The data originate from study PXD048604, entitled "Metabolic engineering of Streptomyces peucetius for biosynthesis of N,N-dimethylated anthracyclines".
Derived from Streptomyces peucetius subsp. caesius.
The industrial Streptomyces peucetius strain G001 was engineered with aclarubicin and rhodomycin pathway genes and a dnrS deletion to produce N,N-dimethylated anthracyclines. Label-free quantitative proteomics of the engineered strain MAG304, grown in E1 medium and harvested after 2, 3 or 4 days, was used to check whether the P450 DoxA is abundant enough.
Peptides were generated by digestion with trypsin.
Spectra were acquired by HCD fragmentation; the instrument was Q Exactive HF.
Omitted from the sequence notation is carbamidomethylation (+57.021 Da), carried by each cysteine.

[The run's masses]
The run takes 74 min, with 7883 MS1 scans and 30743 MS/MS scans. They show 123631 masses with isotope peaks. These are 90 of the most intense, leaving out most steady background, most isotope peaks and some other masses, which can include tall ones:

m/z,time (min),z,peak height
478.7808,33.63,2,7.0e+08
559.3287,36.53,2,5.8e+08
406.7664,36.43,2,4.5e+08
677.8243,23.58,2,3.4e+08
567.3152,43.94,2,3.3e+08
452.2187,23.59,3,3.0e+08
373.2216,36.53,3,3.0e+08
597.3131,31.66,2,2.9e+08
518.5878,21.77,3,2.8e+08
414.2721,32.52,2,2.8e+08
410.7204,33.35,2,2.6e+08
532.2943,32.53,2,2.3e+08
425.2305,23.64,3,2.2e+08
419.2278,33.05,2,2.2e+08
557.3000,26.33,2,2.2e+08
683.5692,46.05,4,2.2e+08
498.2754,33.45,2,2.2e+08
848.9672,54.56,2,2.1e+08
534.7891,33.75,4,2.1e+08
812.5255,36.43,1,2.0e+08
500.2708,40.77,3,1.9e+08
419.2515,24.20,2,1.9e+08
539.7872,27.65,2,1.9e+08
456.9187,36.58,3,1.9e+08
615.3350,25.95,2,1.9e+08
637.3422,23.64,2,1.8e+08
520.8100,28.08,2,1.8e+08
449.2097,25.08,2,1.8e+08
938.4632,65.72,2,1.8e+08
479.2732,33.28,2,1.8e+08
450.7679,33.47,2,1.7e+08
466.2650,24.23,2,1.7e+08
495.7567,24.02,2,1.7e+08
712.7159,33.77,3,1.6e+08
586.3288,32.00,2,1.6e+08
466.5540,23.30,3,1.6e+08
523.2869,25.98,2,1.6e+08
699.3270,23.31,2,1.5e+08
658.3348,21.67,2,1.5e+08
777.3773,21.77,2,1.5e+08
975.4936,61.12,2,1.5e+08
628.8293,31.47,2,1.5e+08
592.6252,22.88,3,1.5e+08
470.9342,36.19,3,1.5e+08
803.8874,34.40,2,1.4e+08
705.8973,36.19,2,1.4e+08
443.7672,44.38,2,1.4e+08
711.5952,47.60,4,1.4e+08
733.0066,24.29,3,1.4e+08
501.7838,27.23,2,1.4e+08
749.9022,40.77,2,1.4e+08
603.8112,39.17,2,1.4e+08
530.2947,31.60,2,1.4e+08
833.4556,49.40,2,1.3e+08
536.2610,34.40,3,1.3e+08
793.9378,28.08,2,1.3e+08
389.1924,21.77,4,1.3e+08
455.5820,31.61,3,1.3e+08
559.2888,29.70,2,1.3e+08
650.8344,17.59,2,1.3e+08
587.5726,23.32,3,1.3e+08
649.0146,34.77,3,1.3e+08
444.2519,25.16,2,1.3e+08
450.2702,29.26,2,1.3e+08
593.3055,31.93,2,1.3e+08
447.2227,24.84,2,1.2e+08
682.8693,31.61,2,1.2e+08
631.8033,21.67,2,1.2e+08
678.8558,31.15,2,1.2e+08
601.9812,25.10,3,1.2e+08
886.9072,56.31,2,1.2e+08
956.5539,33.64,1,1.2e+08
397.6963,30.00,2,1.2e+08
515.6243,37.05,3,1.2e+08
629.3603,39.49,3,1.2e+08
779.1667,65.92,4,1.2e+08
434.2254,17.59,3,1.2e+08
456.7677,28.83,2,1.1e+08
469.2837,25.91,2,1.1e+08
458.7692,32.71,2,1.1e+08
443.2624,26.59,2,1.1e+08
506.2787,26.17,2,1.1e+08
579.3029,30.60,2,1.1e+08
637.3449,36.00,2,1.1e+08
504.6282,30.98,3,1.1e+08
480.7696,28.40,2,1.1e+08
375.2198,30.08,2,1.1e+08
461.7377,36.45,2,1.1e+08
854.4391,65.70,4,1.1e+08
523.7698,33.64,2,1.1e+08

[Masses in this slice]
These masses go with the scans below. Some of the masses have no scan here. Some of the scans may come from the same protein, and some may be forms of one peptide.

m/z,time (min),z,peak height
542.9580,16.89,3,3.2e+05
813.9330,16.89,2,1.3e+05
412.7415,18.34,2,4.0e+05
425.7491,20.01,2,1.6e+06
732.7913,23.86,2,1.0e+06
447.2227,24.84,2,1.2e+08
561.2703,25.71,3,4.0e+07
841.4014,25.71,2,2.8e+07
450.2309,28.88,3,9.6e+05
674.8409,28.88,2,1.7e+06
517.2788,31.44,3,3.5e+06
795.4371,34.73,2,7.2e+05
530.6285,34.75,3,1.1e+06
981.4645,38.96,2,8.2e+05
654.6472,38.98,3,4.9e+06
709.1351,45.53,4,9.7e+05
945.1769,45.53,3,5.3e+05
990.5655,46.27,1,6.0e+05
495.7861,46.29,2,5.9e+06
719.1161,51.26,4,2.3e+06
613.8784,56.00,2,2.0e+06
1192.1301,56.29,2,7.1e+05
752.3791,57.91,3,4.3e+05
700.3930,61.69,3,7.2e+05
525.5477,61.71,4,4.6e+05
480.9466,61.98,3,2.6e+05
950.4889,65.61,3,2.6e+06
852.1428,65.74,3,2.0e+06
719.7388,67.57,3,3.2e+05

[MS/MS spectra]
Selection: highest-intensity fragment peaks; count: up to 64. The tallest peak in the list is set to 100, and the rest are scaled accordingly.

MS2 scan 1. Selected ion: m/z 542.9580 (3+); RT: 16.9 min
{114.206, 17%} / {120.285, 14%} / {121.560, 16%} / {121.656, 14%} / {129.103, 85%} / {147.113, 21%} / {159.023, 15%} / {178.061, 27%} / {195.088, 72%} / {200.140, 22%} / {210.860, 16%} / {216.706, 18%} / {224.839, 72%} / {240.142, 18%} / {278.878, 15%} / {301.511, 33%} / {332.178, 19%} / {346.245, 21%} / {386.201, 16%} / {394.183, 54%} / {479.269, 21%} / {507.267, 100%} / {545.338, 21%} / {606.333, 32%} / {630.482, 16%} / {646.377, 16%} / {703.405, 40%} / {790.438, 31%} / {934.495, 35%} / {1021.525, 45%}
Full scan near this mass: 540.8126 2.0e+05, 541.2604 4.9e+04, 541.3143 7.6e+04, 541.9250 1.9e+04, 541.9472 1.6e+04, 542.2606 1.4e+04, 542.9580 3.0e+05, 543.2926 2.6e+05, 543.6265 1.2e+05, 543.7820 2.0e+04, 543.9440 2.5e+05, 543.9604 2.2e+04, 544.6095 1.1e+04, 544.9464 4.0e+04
Fragment matches:
m/z 147.113: y1 +K
m/z 346.245: y3 +AK
m/z 545.338: y5 +AQ
m/z 646.377: y6 +T
m/z 703.405: y7 +G
m/z 790.438: y8 +S
m/z 934.495: y10 +GS
m/z 1021.525: y11 +S
m/z 195.088: b2 +GH
m/z 394.183: b5 +AGA
m/z 507.267: b6 +I
m/z 606.333: b7 +V
m/z 129.103: y1-H2O
m/z 479.269: a6
m/z 200.140: AK internal
Rank 1: GHAGAIVSGSSGTAQAKK
Reliability: 0.99
Also possible: -

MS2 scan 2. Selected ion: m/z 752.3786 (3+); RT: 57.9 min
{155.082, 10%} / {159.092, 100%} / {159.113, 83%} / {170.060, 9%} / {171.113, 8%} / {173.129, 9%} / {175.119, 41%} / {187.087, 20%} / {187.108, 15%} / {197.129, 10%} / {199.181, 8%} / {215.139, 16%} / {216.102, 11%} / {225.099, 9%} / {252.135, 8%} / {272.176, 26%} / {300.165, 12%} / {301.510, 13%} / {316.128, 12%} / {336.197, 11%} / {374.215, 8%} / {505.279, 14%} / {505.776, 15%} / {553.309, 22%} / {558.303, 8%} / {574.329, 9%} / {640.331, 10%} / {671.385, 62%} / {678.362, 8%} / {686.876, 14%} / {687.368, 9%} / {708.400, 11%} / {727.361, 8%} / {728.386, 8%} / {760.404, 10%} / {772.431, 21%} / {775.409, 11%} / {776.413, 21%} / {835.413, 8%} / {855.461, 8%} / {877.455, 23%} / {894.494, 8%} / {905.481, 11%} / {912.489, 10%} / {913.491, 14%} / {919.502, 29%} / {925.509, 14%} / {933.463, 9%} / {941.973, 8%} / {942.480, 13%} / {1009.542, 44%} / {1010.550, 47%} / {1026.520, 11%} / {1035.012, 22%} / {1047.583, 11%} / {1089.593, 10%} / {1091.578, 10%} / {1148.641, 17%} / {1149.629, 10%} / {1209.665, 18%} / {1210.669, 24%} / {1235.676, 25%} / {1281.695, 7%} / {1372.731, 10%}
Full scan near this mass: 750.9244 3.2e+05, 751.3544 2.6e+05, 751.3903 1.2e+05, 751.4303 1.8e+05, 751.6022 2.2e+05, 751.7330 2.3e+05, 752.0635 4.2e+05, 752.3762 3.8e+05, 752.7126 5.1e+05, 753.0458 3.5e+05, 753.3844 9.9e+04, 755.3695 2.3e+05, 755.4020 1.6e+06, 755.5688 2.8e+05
Fragment matches:
m/z 175.119: y1 +R
m/z 374.215: y3 +AQ
m/z 574.329: y5 +SL
m/z 671.385: y6 +P
m/z 336.197: y6^2
m/z 772.431: y7 +T
m/z 919.502: y8 +F
m/z 1047.583: y9 +K
m/z 1148.641: y10 +T
m/z 1235.676: y11 +S
m/z 1372.731: y12 +H
m/z 686.876: y12^2
m/z 760.404: y13^2 +F
m/z 877.455: y15^2 +SF
m/z 941.973: y16^2 +E
m/z 1035.012: y17^2 +W
m/z 187.108: b2 +SV
m/z 678.362: y12-NH3^2
m/z 933.463: y16-NH3^2
m/z 159.113: a2
m/z 225.099: HS internal
m/z 316.128: WE internal
m/z 159.092: immonium W
m/z 942.480: y16^2 isotope
Rank 1: SVWESFFHSTKFTPSLAQR
Reliability: 0.99
Also possible: -

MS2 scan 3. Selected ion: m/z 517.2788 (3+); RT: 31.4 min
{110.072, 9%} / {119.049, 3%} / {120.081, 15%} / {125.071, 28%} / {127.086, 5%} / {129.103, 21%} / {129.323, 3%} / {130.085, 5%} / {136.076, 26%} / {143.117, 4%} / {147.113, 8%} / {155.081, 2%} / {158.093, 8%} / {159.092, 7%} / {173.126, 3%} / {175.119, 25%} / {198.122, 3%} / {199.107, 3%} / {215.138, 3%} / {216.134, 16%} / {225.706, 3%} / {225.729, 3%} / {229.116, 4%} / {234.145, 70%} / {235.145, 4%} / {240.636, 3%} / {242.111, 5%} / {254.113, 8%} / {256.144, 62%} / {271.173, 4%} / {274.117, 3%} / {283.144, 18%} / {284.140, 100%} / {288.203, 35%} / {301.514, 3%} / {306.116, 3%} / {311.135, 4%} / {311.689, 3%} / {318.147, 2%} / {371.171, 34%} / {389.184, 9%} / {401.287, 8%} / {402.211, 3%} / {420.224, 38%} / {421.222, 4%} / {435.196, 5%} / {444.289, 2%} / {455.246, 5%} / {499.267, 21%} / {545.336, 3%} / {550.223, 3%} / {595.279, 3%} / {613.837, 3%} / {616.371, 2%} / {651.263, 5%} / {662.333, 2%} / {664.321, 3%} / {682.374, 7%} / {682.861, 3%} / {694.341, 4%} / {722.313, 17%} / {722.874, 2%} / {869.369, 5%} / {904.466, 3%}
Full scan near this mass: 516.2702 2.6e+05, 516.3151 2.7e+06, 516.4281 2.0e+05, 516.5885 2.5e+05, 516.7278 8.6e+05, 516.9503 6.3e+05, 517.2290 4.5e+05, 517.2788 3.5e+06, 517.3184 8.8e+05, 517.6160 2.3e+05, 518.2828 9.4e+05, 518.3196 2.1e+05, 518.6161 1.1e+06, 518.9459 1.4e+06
Fragment matches:
m/z 175.119: y1 +R
m/z 288.203: y2 +L
m/z 444.289: y4 +VG
m/z 545.336: y5 +T
m/z 616.371: y6 +A
m/z 613.837: y11^2
m/z 682.374: y12^2 +H
m/z 455.246: y12^3
m/z 271.173: y2-NH3
m/z 306.116: b3-NH3
m/z 158.093: a2
m/z 110.072: immonium H
Rank 1: NAHERPDLATVGLR isolated at M+1
Reliability: 0.55
Also possible: N[+0.9840]AHERPDLATVGLR (prob. 0.15); anything else (prob. 0.30)
Source protein: Transmembrane protein (OGH68_18385, A0ABY6I8B6), if the peptide is right

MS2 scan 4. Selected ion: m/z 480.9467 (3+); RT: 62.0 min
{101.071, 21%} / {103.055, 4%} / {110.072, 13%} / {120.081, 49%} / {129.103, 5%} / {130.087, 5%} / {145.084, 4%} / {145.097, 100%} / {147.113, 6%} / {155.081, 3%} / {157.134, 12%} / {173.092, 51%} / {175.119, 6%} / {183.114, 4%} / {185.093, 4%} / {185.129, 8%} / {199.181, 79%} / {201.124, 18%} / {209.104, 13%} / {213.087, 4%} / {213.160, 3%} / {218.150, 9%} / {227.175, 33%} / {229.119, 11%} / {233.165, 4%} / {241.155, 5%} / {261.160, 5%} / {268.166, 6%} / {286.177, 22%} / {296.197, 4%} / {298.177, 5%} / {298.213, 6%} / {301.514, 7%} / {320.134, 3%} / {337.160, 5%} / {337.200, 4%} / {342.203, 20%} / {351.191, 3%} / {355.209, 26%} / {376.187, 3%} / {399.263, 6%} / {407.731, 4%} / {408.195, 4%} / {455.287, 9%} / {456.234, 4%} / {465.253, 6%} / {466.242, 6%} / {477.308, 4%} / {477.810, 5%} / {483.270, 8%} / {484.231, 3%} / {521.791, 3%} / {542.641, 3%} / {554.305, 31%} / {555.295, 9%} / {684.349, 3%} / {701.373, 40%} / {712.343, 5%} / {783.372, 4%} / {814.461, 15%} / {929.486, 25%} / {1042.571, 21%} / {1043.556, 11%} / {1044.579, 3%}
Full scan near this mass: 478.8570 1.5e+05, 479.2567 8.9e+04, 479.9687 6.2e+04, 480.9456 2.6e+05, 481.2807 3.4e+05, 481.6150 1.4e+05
Fragment matches:
m/z 147.113: y1 +K
m/z 218.150: y2 +A
m/z 355.209: y3 +H
m/z 483.270: y4 +Q
m/z 554.305: y5 +A
m/z 701.373: y6 +F
m/z 351.191: y6^2
m/z 814.461: y7 +I
m/z 407.731: y7^2
m/z 929.486: y8 +D
m/z 1042.571: y9 +L
m/z 521.791: y9^2
m/z 173.092: b2 +TA
m/z 286.177: b3 +L
m/z 399.263: b4 +I
m/z 129.103: y1-H2O
m/z 130.087: y1-NH3
m/z 201.124: y2-NH3
m/z 337.200: y3-H2O
m/z 466.242: y4-NH3
m/z 684.349: y6-NH3
m/z 155.081: b2-H2O
m/z 268.166: b3-H2O
m/z 145.097: a2
m/z 157.134: AL-CO internal
m/z 185.129: AL internal
m/z 199.181: LI-CO internal
m/z 209.104: HA internal
m/z 227.175: LI internal
m/z 229.119: LD internal
m/z 233.165: IF-CO internal
m/z 261.160: IF internal
m/z 298.213: ALI internal
m/z 337.160: AQH internal
m/z 342.203: ILD internal
m/z 376.187: DIF internal
m/z 455.287: LILD internal
m/z 484.231: FAQH internal
m/z 101.071: immonium Q
m/z 110.072: immonium H
m/z 120.081: immonium F
Rank 1: TALILDIFAQHAK
Reliability: 0.99
Also possible: -
Source protein: GTPase HflX (hflX, A0ABY6ID03)

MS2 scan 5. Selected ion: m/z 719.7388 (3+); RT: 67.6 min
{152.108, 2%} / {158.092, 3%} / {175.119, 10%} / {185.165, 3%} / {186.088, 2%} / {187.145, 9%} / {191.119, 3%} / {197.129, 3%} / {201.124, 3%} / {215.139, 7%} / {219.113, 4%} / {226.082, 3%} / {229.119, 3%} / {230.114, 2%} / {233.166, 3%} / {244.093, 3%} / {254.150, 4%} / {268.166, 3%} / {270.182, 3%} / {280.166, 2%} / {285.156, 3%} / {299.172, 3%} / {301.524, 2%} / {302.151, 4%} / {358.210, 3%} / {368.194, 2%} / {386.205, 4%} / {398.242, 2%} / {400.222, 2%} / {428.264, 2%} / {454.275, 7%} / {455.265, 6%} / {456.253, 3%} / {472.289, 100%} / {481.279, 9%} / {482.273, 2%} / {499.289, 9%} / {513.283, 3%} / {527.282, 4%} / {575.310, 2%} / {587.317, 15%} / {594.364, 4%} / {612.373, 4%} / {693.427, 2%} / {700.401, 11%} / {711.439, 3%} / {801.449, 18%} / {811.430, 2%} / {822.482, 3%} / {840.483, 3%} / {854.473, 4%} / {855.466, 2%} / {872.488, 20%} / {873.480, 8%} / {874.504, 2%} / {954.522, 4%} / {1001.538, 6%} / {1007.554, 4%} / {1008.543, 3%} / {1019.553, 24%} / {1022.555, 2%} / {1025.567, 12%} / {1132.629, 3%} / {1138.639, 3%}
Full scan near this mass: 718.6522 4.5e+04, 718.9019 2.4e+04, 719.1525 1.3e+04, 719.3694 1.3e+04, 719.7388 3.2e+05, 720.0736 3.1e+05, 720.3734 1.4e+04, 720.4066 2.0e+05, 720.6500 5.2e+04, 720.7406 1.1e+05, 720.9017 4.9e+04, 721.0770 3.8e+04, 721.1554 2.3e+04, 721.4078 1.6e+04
Fragment matches:
m/z 175.119: y1 +R
m/z 472.289: y4 +PTV
m/z 587.317: y5 +D
m/z 700.401: y6 +L
m/z 801.449: y7 +T
m/z 872.488: y8 +A
m/z 1019.553: y9 +F
m/z 1132.629: y10 +L
m/z 1022.555: y20^2
m/z 215.139: b2 +LT
m/z 400.222: b5 +GAG
m/z 499.289: b6 +V
m/z 612.373: b7 +L
m/z 711.439: b8 +V
m/z 840.483: b9 +E
m/z 954.522: b10 +N
m/z 1025.567: b11 +A
m/z 1138.639: b12 +L
m/z 158.092: y1-NH3
m/z 358.210: y3-NH3
m/z 454.275: y4-H2O
m/z 455.265: y4-NH3
m/z 285.156: y5-H2O^2
m/z 854.473: y8-H2O
m/z 855.466: y8-NH3
m/z 1001.538: y9-H2O
m/z 197.129: b2-H2O
m/z 254.150: b3-H2O
m/z 481.279: b6-H2O
m/z 594.364: b7-H2O
m/z 693.427: b8-H2O
m/z 822.482: b9-H2O
m/z 1007.554: b11-H2O
m/z 1008.543: b11-NH3
m/z 187.145: a2
m/z 186.088: NA internal
m/z 191.119: FA-CO internal
m/z 201.124: TV internal
m/z 219.113: FA internal
m/z 226.082: EN-H2O internal
m/z 229.119: VE internal
m/z 230.114: TGA internal
m/z 244.093: EN internal
m/z 270.182: GVL internal
m/z 299.172: NAL internal
Rank 1: LTGAGVLVENALFATLDPTVR
Reliability: 0.99
Also possible: -
Source protein: GTPase HflX (hflX, A0ABY6ID03)

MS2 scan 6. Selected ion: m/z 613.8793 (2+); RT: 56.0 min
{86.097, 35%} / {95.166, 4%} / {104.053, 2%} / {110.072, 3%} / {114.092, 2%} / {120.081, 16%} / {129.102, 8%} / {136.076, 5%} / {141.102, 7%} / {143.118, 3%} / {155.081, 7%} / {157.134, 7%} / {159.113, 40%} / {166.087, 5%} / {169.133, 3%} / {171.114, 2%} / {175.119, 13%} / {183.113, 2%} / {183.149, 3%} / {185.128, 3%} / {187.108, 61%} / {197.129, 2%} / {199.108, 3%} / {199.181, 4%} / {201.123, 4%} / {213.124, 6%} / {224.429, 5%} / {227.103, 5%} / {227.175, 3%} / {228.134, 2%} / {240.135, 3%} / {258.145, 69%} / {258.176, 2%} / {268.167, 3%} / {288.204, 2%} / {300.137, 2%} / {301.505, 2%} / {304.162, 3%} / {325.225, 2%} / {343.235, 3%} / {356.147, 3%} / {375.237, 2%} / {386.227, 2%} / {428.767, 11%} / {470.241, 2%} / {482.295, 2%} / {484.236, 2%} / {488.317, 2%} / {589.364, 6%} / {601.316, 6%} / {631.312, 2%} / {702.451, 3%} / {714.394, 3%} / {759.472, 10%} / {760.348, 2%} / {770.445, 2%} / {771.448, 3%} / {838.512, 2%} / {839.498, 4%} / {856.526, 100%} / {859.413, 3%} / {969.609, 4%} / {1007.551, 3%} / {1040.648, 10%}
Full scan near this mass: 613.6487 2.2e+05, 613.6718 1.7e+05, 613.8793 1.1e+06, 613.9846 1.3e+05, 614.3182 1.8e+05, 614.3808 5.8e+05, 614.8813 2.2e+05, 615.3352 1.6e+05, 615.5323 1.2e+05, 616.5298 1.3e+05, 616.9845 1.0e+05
Fragment matches:
m/z 175.119: y1 +R
m/z 375.237: y3 +TV
m/z 488.317: y4 +L
m/z 589.364: y5 +T
m/z 702.451: y6 +L
m/z 759.472: y7 +G
m/z 856.526: y8 +P
m/z 428.767: y8^2
m/z 969.609: y9 +L
m/z 1040.648: y10 +A
m/z 187.108: b2 +SV
m/z 258.145: b3 +A
m/z 838.512: y8-H2O
m/z 839.498: y8-NH3
m/z 240.135: b3-H2O
m/z 159.113: a2
m/z 143.118: VA-CO internal
m/z 155.081: PG internal
m/z 157.134: AL-CO internal
m/z 171.114: VA internal
m/z 183.113: TV-H2O internal
m/z 185.128: AL internal
m/z 201.123: TV internal
m/z 268.167: LPG internal
m/z 482.295: PGLTL internal
m/z 86.097: immonium L/I
Rank 1: SVALPGLTLTVR
Reliability: 0.99
Also possible: -
Source protein: Alpha/beta hydrolase (OGH68_24155, A0ABY6IB99)

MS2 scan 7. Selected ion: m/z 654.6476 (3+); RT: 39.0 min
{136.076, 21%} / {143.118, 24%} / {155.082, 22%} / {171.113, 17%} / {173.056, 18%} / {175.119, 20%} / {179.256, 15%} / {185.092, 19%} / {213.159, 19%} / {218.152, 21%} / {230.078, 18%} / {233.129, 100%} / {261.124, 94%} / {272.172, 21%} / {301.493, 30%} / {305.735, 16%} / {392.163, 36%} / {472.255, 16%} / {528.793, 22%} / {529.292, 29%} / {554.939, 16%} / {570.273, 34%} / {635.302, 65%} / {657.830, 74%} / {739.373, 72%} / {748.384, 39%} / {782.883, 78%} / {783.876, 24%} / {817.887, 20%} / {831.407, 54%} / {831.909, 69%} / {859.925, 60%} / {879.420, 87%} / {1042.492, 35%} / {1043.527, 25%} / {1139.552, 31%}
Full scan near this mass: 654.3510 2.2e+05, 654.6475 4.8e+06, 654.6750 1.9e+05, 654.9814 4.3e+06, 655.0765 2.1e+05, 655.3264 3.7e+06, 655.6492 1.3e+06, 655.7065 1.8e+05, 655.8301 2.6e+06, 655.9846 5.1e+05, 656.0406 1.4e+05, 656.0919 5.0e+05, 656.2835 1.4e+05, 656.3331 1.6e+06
Fragment matches:
m/z 175.119: y1 +R
m/z 272.172: y2 +P
m/z 472.255: y8^2
m/z 528.793: y9^2 +L
m/z 657.830: y11^2 +EE
m/z 739.373: y12^2 +Y
m/z 782.883: y13^2 +S
m/z 831.407: y14^2 +P
m/z 859.925: y15^2 +G
m/z 230.078: GDG internal
m/z 136.076: immonium Y
m/z 831.909: y14^2 isotope
Rank 1: AGDGPSYEELVETEGRPR
Reliability: 0.99
Also possible: -

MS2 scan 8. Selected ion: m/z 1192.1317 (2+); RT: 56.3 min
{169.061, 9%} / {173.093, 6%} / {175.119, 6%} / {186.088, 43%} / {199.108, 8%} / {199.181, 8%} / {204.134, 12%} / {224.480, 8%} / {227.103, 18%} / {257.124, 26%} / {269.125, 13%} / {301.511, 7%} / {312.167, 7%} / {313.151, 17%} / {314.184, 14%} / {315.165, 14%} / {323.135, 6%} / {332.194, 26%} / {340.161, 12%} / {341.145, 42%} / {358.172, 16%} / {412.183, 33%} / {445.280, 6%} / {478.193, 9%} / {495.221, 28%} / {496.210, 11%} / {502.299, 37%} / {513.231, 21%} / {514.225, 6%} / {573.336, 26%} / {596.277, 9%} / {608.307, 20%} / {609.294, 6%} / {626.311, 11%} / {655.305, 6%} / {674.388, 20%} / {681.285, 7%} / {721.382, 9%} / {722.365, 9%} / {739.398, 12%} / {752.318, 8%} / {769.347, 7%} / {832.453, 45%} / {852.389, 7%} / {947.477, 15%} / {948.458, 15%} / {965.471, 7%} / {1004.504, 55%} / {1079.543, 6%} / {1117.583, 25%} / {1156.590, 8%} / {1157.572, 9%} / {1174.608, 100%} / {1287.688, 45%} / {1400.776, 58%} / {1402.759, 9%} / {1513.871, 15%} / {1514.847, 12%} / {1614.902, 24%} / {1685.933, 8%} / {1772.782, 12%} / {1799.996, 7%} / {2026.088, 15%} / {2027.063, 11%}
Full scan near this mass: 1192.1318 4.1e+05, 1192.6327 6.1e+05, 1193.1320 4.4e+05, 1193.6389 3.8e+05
Fragment matches:
m/z 204.134: y2 +GK
m/z 332.194: y3 +Q
m/z 445.280: y4 +I
m/z 502.299: y5 +G
m/z 573.336: y6 +A
m/z 674.388: y7 +T
m/z 832.453: y9 +GT
m/z 947.477: y10 +D
m/z 1004.504: y11 +G
m/z 1117.583: y12 +L
m/z 1174.608: y13 +G
m/z 1287.688: y14 +L
m/z 1400.776: y15 +L
m/z 1513.871: y16 +I
m/z 1614.902: y17 +T
m/z 1685.933: y18 +A
m/z 1799.996: y19 +N
m/z 2026.088: y21 +PE
m/z 186.088: b2 +AN
m/z 257.124: b3 +A
m/z 358.172: b4 +T
m/z 769.347: b8
m/z 314.184: y3-H2O
m/z 315.165: y3-NH3
m/z 1157.572: y13-NH3
m/z 169.061: b2-NH3
m/z 340.161: b4-H2O
m/z 341.145: b4-NH3
m/z 681.285: b7-NH3
m/z 752.318: b8-NH3
m/z 852.389: b9-H2O
m/z 965.471: b10-H2O
m/z 1079.543: b11-NH3
m/z 173.093: AT internal
m/z 199.108: TP internal
m/z 227.103: PE internal
m/z 412.183: PENA internal
m/z 513.231: PENAT internal
m/z 626.311: PENATI internal
Rank 1: ANATPENATILLGLGDGTTAGIQGK
Reliability: 0.99
Also possible: -

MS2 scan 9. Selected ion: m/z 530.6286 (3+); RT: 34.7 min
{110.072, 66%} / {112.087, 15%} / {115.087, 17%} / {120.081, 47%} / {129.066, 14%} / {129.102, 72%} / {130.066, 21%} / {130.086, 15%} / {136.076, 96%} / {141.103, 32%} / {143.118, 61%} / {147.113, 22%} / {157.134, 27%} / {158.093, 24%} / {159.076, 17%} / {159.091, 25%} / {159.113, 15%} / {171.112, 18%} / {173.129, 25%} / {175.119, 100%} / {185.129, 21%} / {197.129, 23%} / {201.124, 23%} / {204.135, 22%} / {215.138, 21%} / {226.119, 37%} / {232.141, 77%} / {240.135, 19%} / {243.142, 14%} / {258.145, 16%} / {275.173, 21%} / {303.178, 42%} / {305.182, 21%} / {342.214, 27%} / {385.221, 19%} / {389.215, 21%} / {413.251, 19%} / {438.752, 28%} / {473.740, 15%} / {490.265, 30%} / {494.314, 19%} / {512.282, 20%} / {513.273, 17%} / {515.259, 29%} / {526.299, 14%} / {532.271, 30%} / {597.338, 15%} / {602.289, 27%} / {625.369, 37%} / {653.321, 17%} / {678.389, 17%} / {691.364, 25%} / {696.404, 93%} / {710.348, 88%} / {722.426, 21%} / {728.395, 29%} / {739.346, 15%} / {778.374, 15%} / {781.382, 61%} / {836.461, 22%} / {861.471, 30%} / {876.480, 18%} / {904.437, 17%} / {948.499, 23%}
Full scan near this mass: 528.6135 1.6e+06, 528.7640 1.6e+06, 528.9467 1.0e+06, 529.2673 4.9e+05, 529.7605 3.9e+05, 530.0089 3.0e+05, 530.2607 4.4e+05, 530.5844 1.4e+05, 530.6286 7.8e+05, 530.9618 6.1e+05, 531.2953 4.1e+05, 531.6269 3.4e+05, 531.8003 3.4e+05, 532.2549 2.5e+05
Fragment matches:
m/z 147.113: y1 +K
m/z 204.135: y2 +G
m/z 275.173: y3 +A
m/z 389.215: y4 +N
m/z 490.265: y5 +T
m/z 653.321: y6 +Y
m/z 710.348: y7 +G
m/z 781.382: y8 +A
m/z 243.142: b2 +NK
m/z 342.214: b3 +V
m/z 526.299: b5 +PS
m/z 625.369: b6 +V
m/z 696.404: b7 +A
m/z 129.102: y1-H2O
m/z 130.086: y1-NH3
m/z 258.145: y3-NH3
m/z 226.119: b2-NH3
m/z 678.389: b7-H2O
m/z 136.076: immonium Y
Rank 1: NKVPSVAIAGYTNAGK
Reliability: 0.99
Also possible: -
Source protein: GTPase HflX (hflX, A0ABY6ID03)

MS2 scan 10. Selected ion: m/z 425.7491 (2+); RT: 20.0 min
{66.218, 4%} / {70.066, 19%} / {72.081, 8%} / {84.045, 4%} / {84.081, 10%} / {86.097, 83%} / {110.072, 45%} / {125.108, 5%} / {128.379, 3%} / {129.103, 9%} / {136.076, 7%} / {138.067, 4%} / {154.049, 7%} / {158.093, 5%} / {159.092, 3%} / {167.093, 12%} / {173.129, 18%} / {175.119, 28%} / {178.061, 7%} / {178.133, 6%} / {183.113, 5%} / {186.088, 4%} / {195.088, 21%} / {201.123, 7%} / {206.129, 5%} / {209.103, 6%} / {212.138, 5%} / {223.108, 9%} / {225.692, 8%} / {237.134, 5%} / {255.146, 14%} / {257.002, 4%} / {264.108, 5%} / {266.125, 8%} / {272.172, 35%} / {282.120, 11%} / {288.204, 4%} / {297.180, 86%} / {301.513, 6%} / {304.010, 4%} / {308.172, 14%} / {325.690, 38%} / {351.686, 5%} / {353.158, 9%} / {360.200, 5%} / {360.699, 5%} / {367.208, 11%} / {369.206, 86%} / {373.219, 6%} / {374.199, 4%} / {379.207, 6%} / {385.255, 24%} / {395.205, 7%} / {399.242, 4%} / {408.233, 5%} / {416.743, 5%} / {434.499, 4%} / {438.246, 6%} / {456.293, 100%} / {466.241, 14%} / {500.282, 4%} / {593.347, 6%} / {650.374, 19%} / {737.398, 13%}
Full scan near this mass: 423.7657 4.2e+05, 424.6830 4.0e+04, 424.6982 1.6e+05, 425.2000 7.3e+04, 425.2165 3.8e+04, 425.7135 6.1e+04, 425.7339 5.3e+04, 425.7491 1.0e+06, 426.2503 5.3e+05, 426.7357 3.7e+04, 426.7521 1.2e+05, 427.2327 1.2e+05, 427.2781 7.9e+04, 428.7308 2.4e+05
Fragment matches:
m/z 175.119: y1 +R
m/z 272.172: y2 +P
m/z 385.255: y3 +I
m/z 456.293: y4 +A
m/z 593.347: y5 +H
m/z 297.180: y5^2
m/z 650.374: y6 +G
m/z 325.690: y6^2
m/z 737.398: y7 +S
m/z 369.206: y7^2
m/z 201.123: b2 +LS
m/z 395.205: b4 +GH
m/z 466.241: b5 +A
m/z 158.093: y1-NH3
m/z 255.146: y2-NH3
m/z 360.200: y7-H2O^2
m/z 183.113: b2-H2O
m/z 173.129: a2
m/z 367.208: a4
m/z 438.246: a5
m/z 416.743: p-H2O^2
m/z 167.093: GH-CO internal
m/z 195.088: GH internal
m/z 209.103: HA internal
m/z 264.108: SGH-H2O internal
m/z 266.125: GHA internal
m/z 282.120: SGH internal
m/z 353.158: SGHA internal
m/z 379.207: GHAI internal
m/z 70.066: immonium P
m/z 86.097: immonium L/I
m/z 110.072: immonium H
Rank 1: LSGHAIPR
Reliability: 0.99
Also possible: -

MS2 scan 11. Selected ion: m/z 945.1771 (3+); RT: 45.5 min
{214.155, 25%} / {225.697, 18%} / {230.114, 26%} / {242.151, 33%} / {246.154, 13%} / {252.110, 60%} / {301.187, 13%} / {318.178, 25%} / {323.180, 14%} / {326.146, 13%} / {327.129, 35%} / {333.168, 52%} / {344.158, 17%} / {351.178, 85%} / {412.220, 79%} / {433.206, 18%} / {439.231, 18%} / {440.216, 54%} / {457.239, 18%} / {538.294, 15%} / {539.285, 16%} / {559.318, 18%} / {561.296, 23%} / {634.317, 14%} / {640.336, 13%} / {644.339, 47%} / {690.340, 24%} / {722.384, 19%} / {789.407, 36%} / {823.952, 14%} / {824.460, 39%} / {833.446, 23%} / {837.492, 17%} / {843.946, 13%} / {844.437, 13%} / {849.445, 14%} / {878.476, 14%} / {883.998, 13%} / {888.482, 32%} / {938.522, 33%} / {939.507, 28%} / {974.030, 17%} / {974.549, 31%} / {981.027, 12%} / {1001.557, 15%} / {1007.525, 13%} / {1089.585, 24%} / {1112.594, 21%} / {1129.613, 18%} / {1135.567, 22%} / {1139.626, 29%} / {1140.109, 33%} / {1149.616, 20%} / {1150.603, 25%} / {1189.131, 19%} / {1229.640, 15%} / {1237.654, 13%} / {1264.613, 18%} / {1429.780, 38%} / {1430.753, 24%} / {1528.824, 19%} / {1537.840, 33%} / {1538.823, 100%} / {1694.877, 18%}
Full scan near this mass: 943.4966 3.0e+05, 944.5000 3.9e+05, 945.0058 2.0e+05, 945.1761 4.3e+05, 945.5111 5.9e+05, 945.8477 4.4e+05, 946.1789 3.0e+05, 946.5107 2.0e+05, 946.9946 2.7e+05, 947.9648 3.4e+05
Fragment matches:
m/z 318.178: y3 +GNK
m/z 433.206: y4 +D
m/z 561.296: y5 +K
m/z 690.340: y6 +E
m/z 789.407: y7 +V
m/z 888.482: y8 +V
m/z 1001.557: y9 +L
m/z 1129.613: y10 +Q
m/z 1429.780: y13 +SNV
m/z 1528.824: y14 +V
m/z 833.446: y15^2 +H
m/z 938.522: y17^2 +PI
m/z 974.030: y18^2 +A
m/z 1139.626: y21^2 +TTE
m/z 1189.131: y22^2 +V
m/z 230.114: b2 +QT
m/z 344.158: b4 +GG
m/z 457.239: b5 +I
m/z 1112.594: y10-NH3
m/z 824.460: y15-H2O^2
m/z 326.146: b4-H2O
m/z 327.129: b4-NH3
m/z 439.231: b5-H2O
m/z 440.216: b5-NH3
m/z 538.294: b6-H2O
m/z 539.285: b6-NH3
m/z 640.336: b7-NH3
m/z 1150.603: b12-H2O
m/z 644.339: b13-H2O^2
m/z 843.946: b17-H2O^2
m/z 844.437: b17-NH3^2
m/z 939.507: p-NH3^3
m/z 214.155: QL-CO internal
m/z 242.151: QL internal
Rank 1: QTGGIVTTEAPIHVSNVQLVVEKDGNK
Reliability: 0.99
Also possible: -

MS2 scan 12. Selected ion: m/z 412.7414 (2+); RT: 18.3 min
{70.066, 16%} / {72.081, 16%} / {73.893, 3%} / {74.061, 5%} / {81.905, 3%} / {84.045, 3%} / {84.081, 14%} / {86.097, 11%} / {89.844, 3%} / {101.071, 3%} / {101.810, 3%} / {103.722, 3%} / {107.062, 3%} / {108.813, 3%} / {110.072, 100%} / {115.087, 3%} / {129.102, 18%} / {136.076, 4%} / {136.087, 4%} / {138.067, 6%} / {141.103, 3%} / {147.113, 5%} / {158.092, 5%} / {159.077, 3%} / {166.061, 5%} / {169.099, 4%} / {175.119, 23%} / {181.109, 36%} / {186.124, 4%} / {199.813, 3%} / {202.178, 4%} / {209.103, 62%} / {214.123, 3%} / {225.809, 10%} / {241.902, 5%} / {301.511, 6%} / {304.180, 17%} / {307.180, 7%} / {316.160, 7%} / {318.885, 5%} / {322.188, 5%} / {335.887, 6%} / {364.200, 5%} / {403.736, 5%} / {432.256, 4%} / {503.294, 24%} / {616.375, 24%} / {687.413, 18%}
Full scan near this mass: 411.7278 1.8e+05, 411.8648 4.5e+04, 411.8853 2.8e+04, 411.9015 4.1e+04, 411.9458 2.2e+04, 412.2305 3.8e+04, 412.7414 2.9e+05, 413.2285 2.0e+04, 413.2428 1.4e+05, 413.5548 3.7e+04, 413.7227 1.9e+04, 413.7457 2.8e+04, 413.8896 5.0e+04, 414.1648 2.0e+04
Fragment matches:
m/z 175.119: y1 +R
m/z 432.256: y4 +VSA
m/z 503.294: y5 +A
m/z 616.375: y6 +I
m/z 687.413: y7 +A
m/z 209.103: b2 +HA
m/z 322.188: b3 +I
m/z 158.092: y1-NH3
m/z 316.160: y3-NH3
m/z 304.180: b3-H2O
m/z 181.109: a2
m/z 403.736: p-H2O^2
m/z 159.077: SA internal
m/z 72.081: immonium V
m/z 86.097: immonium L/I
m/z 110.072: immonium H
Rank 1: HAIAVSAR
Reliability: 0.99
Also possible: -
Source protein: GTPase HflX (hflX, A0ABY6ID03)

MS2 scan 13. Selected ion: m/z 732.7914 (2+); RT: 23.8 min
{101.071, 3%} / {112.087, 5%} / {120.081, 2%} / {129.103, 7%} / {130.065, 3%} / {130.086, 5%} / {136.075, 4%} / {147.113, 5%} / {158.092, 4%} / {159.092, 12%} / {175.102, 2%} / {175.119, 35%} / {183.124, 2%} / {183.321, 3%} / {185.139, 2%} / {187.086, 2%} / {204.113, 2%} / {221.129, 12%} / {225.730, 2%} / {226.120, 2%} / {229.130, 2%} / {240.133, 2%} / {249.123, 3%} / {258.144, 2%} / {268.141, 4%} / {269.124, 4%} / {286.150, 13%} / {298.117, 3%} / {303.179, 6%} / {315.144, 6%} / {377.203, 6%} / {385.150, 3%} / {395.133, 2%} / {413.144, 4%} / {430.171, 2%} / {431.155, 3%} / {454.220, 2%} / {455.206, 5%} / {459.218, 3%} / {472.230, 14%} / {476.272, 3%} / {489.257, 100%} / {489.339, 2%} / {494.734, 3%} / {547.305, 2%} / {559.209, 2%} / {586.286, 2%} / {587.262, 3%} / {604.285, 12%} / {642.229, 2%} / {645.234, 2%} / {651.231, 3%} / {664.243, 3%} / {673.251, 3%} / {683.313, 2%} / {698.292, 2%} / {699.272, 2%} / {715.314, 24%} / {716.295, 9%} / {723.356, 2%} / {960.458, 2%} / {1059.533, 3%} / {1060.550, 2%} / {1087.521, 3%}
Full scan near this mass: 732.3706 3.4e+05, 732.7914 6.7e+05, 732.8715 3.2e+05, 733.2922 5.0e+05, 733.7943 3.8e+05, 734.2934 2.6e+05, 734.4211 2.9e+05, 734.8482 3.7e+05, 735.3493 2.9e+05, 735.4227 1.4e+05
Fragment matches: no assignments
Rank 1: none found

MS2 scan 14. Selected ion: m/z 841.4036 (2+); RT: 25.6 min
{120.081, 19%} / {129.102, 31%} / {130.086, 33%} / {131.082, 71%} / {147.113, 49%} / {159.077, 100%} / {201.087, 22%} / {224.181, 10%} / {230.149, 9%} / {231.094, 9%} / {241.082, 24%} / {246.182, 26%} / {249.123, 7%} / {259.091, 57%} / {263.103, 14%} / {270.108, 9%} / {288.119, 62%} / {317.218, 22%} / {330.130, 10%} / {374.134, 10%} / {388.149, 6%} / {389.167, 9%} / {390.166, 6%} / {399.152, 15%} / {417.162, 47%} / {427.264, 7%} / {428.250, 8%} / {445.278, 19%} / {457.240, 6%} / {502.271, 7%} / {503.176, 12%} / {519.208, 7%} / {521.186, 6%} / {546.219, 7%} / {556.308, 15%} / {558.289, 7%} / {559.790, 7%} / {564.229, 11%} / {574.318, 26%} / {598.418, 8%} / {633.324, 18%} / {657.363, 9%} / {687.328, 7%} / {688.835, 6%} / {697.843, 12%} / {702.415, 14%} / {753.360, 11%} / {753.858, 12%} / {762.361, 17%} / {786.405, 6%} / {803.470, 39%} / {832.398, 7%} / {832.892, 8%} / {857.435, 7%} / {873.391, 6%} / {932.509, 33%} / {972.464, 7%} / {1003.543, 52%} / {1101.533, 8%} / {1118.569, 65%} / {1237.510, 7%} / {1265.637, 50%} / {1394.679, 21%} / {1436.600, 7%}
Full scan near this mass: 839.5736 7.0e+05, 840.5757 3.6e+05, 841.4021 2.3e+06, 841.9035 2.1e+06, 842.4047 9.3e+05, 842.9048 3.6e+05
Fragment matches:
m/z 147.113: y1 +K
m/z 246.182: y2 +V
m/z 317.218: y3 +A
m/z 445.278: y4 +Q
m/z 574.318: y5 +E
m/z 702.415: y6 +K
m/z 803.470: y7 +T
m/z 932.509: y8 +E
m/z 1003.543: y9 +A
m/z 502.271: y9^2
m/z 1118.569: y10 +D
m/z 559.790: y10^2
m/z 1265.637: y11 +F
m/z 633.324: y11^2
m/z 1394.679: y12 +E
m/z 697.843: y12^2
m/z 762.361: y13^2 +E
m/z 159.077: b2 +SA
m/z 288.119: b3 +E
m/z 417.162: b4 +E
m/z 564.229: b5 +F
m/z 1237.510: b11
m/z 129.102: y1-H2O
m/z 130.086: y1-NH3
m/z 427.264: y4-H2O
m/z 428.250: y4-NH3
m/z 556.308: y5-H2O
m/z 1101.533: y10-NH3
m/z 688.835: y12-H2O^2
m/z 753.360: y13-H2O^2
m/z 753.858: y13-NH3^2
m/z 270.108: b3-H2O
m/z 399.152: b4-H2O
m/z 546.219: b5-H2O
m/z 131.082: a2
m/z 389.167: a4
m/z 832.398: p-H2O^2
m/z 832.892: p-NH3^2
m/z 201.087: AE internal
m/z 230.149: TK internal
m/z 241.082: EE-H2O internal
m/z 259.091: EE internal
m/z 263.103: FD internal
m/z 330.130: AEE internal
m/z 457.240: KEQA internal
m/z 521.186: EEFD internal
m/z 120.081: immonium F
Rank 1: SAEEFDAETKEQAVK
Reliability: 0.99
Also possible: -

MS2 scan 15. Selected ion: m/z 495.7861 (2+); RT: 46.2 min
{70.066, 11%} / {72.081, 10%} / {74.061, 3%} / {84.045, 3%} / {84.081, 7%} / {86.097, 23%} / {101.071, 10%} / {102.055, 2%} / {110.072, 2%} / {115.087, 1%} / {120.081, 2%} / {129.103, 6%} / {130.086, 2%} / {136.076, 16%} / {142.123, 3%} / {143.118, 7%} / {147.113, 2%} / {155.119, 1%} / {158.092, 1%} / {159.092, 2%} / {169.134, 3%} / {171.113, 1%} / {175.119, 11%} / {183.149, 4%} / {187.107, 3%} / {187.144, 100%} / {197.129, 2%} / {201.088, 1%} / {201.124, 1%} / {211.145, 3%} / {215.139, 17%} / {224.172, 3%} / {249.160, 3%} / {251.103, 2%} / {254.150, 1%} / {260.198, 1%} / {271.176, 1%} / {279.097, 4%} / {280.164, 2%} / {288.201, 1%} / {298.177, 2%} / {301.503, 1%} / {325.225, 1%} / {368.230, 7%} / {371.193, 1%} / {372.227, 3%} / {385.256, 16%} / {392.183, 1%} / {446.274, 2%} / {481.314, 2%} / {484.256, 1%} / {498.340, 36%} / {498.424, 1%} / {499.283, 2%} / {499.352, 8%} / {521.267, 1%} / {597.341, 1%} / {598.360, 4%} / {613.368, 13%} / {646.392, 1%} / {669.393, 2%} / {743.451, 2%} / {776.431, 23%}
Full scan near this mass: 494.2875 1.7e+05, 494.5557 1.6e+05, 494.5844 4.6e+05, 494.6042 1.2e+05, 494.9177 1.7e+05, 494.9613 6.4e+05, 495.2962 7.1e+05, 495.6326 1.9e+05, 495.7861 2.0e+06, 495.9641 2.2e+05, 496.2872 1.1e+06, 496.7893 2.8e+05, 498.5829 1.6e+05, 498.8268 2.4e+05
Fragment matches:
m/z 175.119: y1 +R
m/z 288.201: y2 +L
m/z 385.256: y3 +P
m/z 498.340: y4 +I
m/z 613.368: y5 +D
m/z 776.431: y6 +Y
m/z 215.139: b2 +TL
m/z 158.092: y1-NH3
m/z 271.176: y2-NH3
m/z 368.230: y3-NH3
m/z 481.314: y4-NH3
m/z 197.129: b2-H2O
m/z 74.061: a1
m/z 187.144: a2
m/z 183.149: IP-CO internal
m/z 211.145: IP internal
m/z 251.103: YD-CO internal
m/z 279.097: YD internal
m/z 392.183: LYD internal
m/z 70.066: immonium P
m/z 86.097: immonium L/I
m/z 136.076: immonium Y
Rank 1: TLYDIPLR
Reliability: 0.99
Also possible: -
Likely interfering peptide: KVAAEVAAPTVWLK (3+), giving y1 147.113, y2 260.198, y3 446.274, b6 598.360, y5 646.392, b7 669.393, y6 743.451

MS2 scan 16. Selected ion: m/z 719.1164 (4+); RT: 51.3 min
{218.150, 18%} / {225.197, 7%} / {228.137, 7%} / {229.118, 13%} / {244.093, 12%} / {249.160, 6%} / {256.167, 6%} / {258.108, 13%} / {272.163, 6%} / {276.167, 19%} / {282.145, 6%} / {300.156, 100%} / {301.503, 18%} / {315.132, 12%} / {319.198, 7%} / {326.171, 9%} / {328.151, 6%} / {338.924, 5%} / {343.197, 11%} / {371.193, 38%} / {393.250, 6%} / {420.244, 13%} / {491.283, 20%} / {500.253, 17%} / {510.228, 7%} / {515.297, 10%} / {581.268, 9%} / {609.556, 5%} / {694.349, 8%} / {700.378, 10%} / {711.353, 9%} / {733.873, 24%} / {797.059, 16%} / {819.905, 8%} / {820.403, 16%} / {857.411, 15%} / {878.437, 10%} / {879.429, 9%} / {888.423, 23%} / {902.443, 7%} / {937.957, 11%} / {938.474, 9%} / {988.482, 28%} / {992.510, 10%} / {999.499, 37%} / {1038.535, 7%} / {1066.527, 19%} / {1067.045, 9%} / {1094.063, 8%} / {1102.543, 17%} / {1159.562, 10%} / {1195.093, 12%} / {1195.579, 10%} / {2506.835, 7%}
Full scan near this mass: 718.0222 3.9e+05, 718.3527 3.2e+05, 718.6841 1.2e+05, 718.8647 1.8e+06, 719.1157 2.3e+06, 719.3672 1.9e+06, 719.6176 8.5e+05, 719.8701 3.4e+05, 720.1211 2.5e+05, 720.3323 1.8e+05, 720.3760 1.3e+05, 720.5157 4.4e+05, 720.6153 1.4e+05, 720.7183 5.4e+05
Fragment matches: no assignments
Rank 1: none found

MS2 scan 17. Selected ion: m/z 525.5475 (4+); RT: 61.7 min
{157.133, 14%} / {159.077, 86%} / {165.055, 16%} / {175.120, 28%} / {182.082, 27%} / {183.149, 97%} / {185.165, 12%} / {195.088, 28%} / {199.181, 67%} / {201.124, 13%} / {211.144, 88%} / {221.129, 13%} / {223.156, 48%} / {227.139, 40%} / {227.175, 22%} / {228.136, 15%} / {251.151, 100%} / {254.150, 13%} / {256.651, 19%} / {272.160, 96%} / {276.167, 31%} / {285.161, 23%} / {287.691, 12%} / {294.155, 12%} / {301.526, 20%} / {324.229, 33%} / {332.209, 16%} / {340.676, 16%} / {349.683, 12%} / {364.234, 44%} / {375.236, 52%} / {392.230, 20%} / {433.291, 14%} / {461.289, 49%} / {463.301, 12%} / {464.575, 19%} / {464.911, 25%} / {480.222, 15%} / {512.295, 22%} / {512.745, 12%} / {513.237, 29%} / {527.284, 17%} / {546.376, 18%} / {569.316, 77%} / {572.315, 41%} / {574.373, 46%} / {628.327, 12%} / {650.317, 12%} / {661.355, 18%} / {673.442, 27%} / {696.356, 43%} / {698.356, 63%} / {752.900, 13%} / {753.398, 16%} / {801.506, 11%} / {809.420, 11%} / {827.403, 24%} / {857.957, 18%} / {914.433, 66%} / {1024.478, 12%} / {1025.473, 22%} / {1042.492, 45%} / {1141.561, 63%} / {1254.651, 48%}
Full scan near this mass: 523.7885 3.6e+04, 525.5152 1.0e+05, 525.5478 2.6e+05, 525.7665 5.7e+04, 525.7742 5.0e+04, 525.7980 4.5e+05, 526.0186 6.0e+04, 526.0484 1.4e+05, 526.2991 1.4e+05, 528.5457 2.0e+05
Fragment matches:
m/z 175.120: y1 +R
m/z 276.167: y2 +T
m/z 375.236: y3 +V
m/z 512.295: y4 +H
m/z 256.651: y4^2
m/z 569.316: y5 +G
m/z 285.161: y5^2
m/z 698.356: y6 +E
m/z 349.683: y6^2
m/z 827.403: y7 +E
m/z 914.433: y8 +S
m/z 1042.492: y9 +Q
m/z 1141.561: y10 +V
m/z 1254.651: y11 +L
m/z 696.356: y12^2 +H
m/z 464.575: y12^3
m/z 752.900: y13^2 +L
m/z 572.315: y15^3 +PL
m/z 159.077: b2 +SA
m/z 272.160: b3 +L
m/z 340.676: y6-H2O^2
m/z 1024.478: y9-H2O
m/z 1025.473: y9-NH3
m/z 512.745: y9-H2O^2
m/z 513.237: y9-NH3^2
m/z 254.150: b3-H2O
m/z 183.149: LP-CO internal
m/z 195.088: GH internal
m/z 199.181: LL-CO internal
m/z 201.124: VT internal
m/z 211.144: LP internal
m/z 223.156: LH-CO internal
m/z 227.175: LL internal
m/z 228.136: VQ internal
m/z 251.151: LH internal
m/z 294.155: GHV internal
m/z 324.229: LLP internal
m/z 364.234: LLH internal
m/z 461.289: PLLH internal
m/z 463.301: LHLV internal
m/z 574.373: PLLHL internal
m/z 673.442: PLLHLV internal
m/z 464.911: y12^3 isotope
m/z 753.398: y13^2 isotope
Rank 1: SALLPLLHLVQSEEGHVTR
Reliability: 0.99
Also possible: -

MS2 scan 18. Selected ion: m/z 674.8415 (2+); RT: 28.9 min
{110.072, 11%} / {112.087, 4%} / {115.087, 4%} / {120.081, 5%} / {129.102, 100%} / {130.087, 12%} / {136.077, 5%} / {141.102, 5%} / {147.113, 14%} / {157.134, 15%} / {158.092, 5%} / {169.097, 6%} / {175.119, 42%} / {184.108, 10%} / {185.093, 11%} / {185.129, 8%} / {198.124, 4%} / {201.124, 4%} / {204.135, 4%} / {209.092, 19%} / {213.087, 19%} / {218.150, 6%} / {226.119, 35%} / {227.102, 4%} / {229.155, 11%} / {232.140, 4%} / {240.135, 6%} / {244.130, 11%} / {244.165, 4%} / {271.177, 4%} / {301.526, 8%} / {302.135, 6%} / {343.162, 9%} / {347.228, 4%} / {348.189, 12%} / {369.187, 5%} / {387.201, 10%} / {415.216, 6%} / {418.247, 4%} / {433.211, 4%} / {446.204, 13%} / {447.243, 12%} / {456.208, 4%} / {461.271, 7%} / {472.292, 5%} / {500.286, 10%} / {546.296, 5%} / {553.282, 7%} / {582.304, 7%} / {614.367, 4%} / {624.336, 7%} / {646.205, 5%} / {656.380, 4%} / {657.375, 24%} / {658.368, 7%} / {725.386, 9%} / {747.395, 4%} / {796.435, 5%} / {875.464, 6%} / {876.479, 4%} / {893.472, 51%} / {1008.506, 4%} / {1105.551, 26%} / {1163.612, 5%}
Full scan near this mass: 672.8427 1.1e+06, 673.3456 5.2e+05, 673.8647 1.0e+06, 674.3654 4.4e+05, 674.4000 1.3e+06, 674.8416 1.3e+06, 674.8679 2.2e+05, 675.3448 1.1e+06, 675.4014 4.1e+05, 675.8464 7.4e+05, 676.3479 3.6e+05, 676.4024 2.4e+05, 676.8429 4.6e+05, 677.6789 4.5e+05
Fragment matches:
m/z 147.113: y1 +K
m/z 204.135: y2 +G
m/z 348.189: y4 +GS
m/z 461.271: y5 +I
m/z 624.336: y6 +Y
m/z 725.386: y7 +T
m/z 796.435: y8 +A
m/z 893.472: y9 +P
m/z 447.243: y9^2
m/z 1008.506: y10 +D
m/z 1105.551: y11 +P
m/z 553.282: y11^2
m/z 244.130: b2 +DK
m/z 456.208: b4 +PD
m/z 129.102: y1-H2O
m/z 130.087: y1-NH3
m/z 875.464: y9-H2O
m/z 226.119: b2-H2O
m/z 227.102: b2-NH3
m/z 433.211: PATY internal
m/z 546.296: PATYI internal
m/z 136.077: immonium Y
Rank 1: DKPDPATYIGSGK
Reliability: 0.99
Also possible: -
Source protein: GTPase HflX (hflX, A0ABY6ID03)

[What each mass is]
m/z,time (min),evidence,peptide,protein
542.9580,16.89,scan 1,GHAGAIVSGSSGTAQAKK,-
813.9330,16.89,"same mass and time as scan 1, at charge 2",GHAGAIVSGSSGTAQAKK,-
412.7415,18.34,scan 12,HAIAVSAR,hflX
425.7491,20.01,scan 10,LSGHAIPR,-
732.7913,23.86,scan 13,unknown,-
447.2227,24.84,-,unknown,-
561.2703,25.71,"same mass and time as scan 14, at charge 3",SAEEFDAETKEQAVK,-
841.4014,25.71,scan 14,SAEEFDAETKEQAVK,-
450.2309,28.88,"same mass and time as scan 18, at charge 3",DKPDPATYIGSGK,hflX
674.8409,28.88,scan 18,DKPDPATYIGSGK,hflX
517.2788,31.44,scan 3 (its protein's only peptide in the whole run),NAHERPDLATVGLR isolated at M+1 (uncertain),"Transmembrane protein (A0ABY6I8B6), if the peptide is right (rests on one peptide)"
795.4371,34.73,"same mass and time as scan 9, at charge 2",NKVPSVAIAGYTNAGK,hflX
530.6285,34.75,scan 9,NKVPSVAIAGYTNAGK,hflX
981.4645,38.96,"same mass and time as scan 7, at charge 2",AGDGPSYEELVETEGRPR,-
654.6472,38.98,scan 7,AGDGPSYEELVETEGRPR,-
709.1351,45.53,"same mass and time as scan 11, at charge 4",QTGGIVTTEAPIHVSNVQLVVEKDGNK,-
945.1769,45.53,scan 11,QTGGIVTTEAPIHVSNVQLVVEKDGNK,-
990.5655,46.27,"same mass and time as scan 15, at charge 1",TLYDIPLR,-
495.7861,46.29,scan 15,TLYDIPLR,-
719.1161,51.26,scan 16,unknown,-
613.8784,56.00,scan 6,SVALPGLTLTVR,Alpha/beta hydrolase (A0ABY6IB99)
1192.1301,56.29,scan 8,ANATPENATILLGLGDGTTAGIQGK,-
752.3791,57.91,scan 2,SVWESFFHSTKFTPSLAQR,-
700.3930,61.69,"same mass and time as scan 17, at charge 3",SALLPLLHLVQSEEGHVTR,-
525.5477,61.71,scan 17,SALLPLLHLVQSEEGHVTR,-
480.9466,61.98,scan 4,TALILDIFAQHAK,hflX
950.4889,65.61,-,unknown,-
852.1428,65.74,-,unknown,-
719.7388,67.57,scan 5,LTGAGVLVENALFATLDPTVR,hflX

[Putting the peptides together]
- Scans 4, 5, 9, 12 and 18: 5 peptides of GTPase HflX (hflX, A0ABY6ID03). These scans cover residues 122-134, 176-188, 272-287, 294-314 and 413-420 of its 496 residues.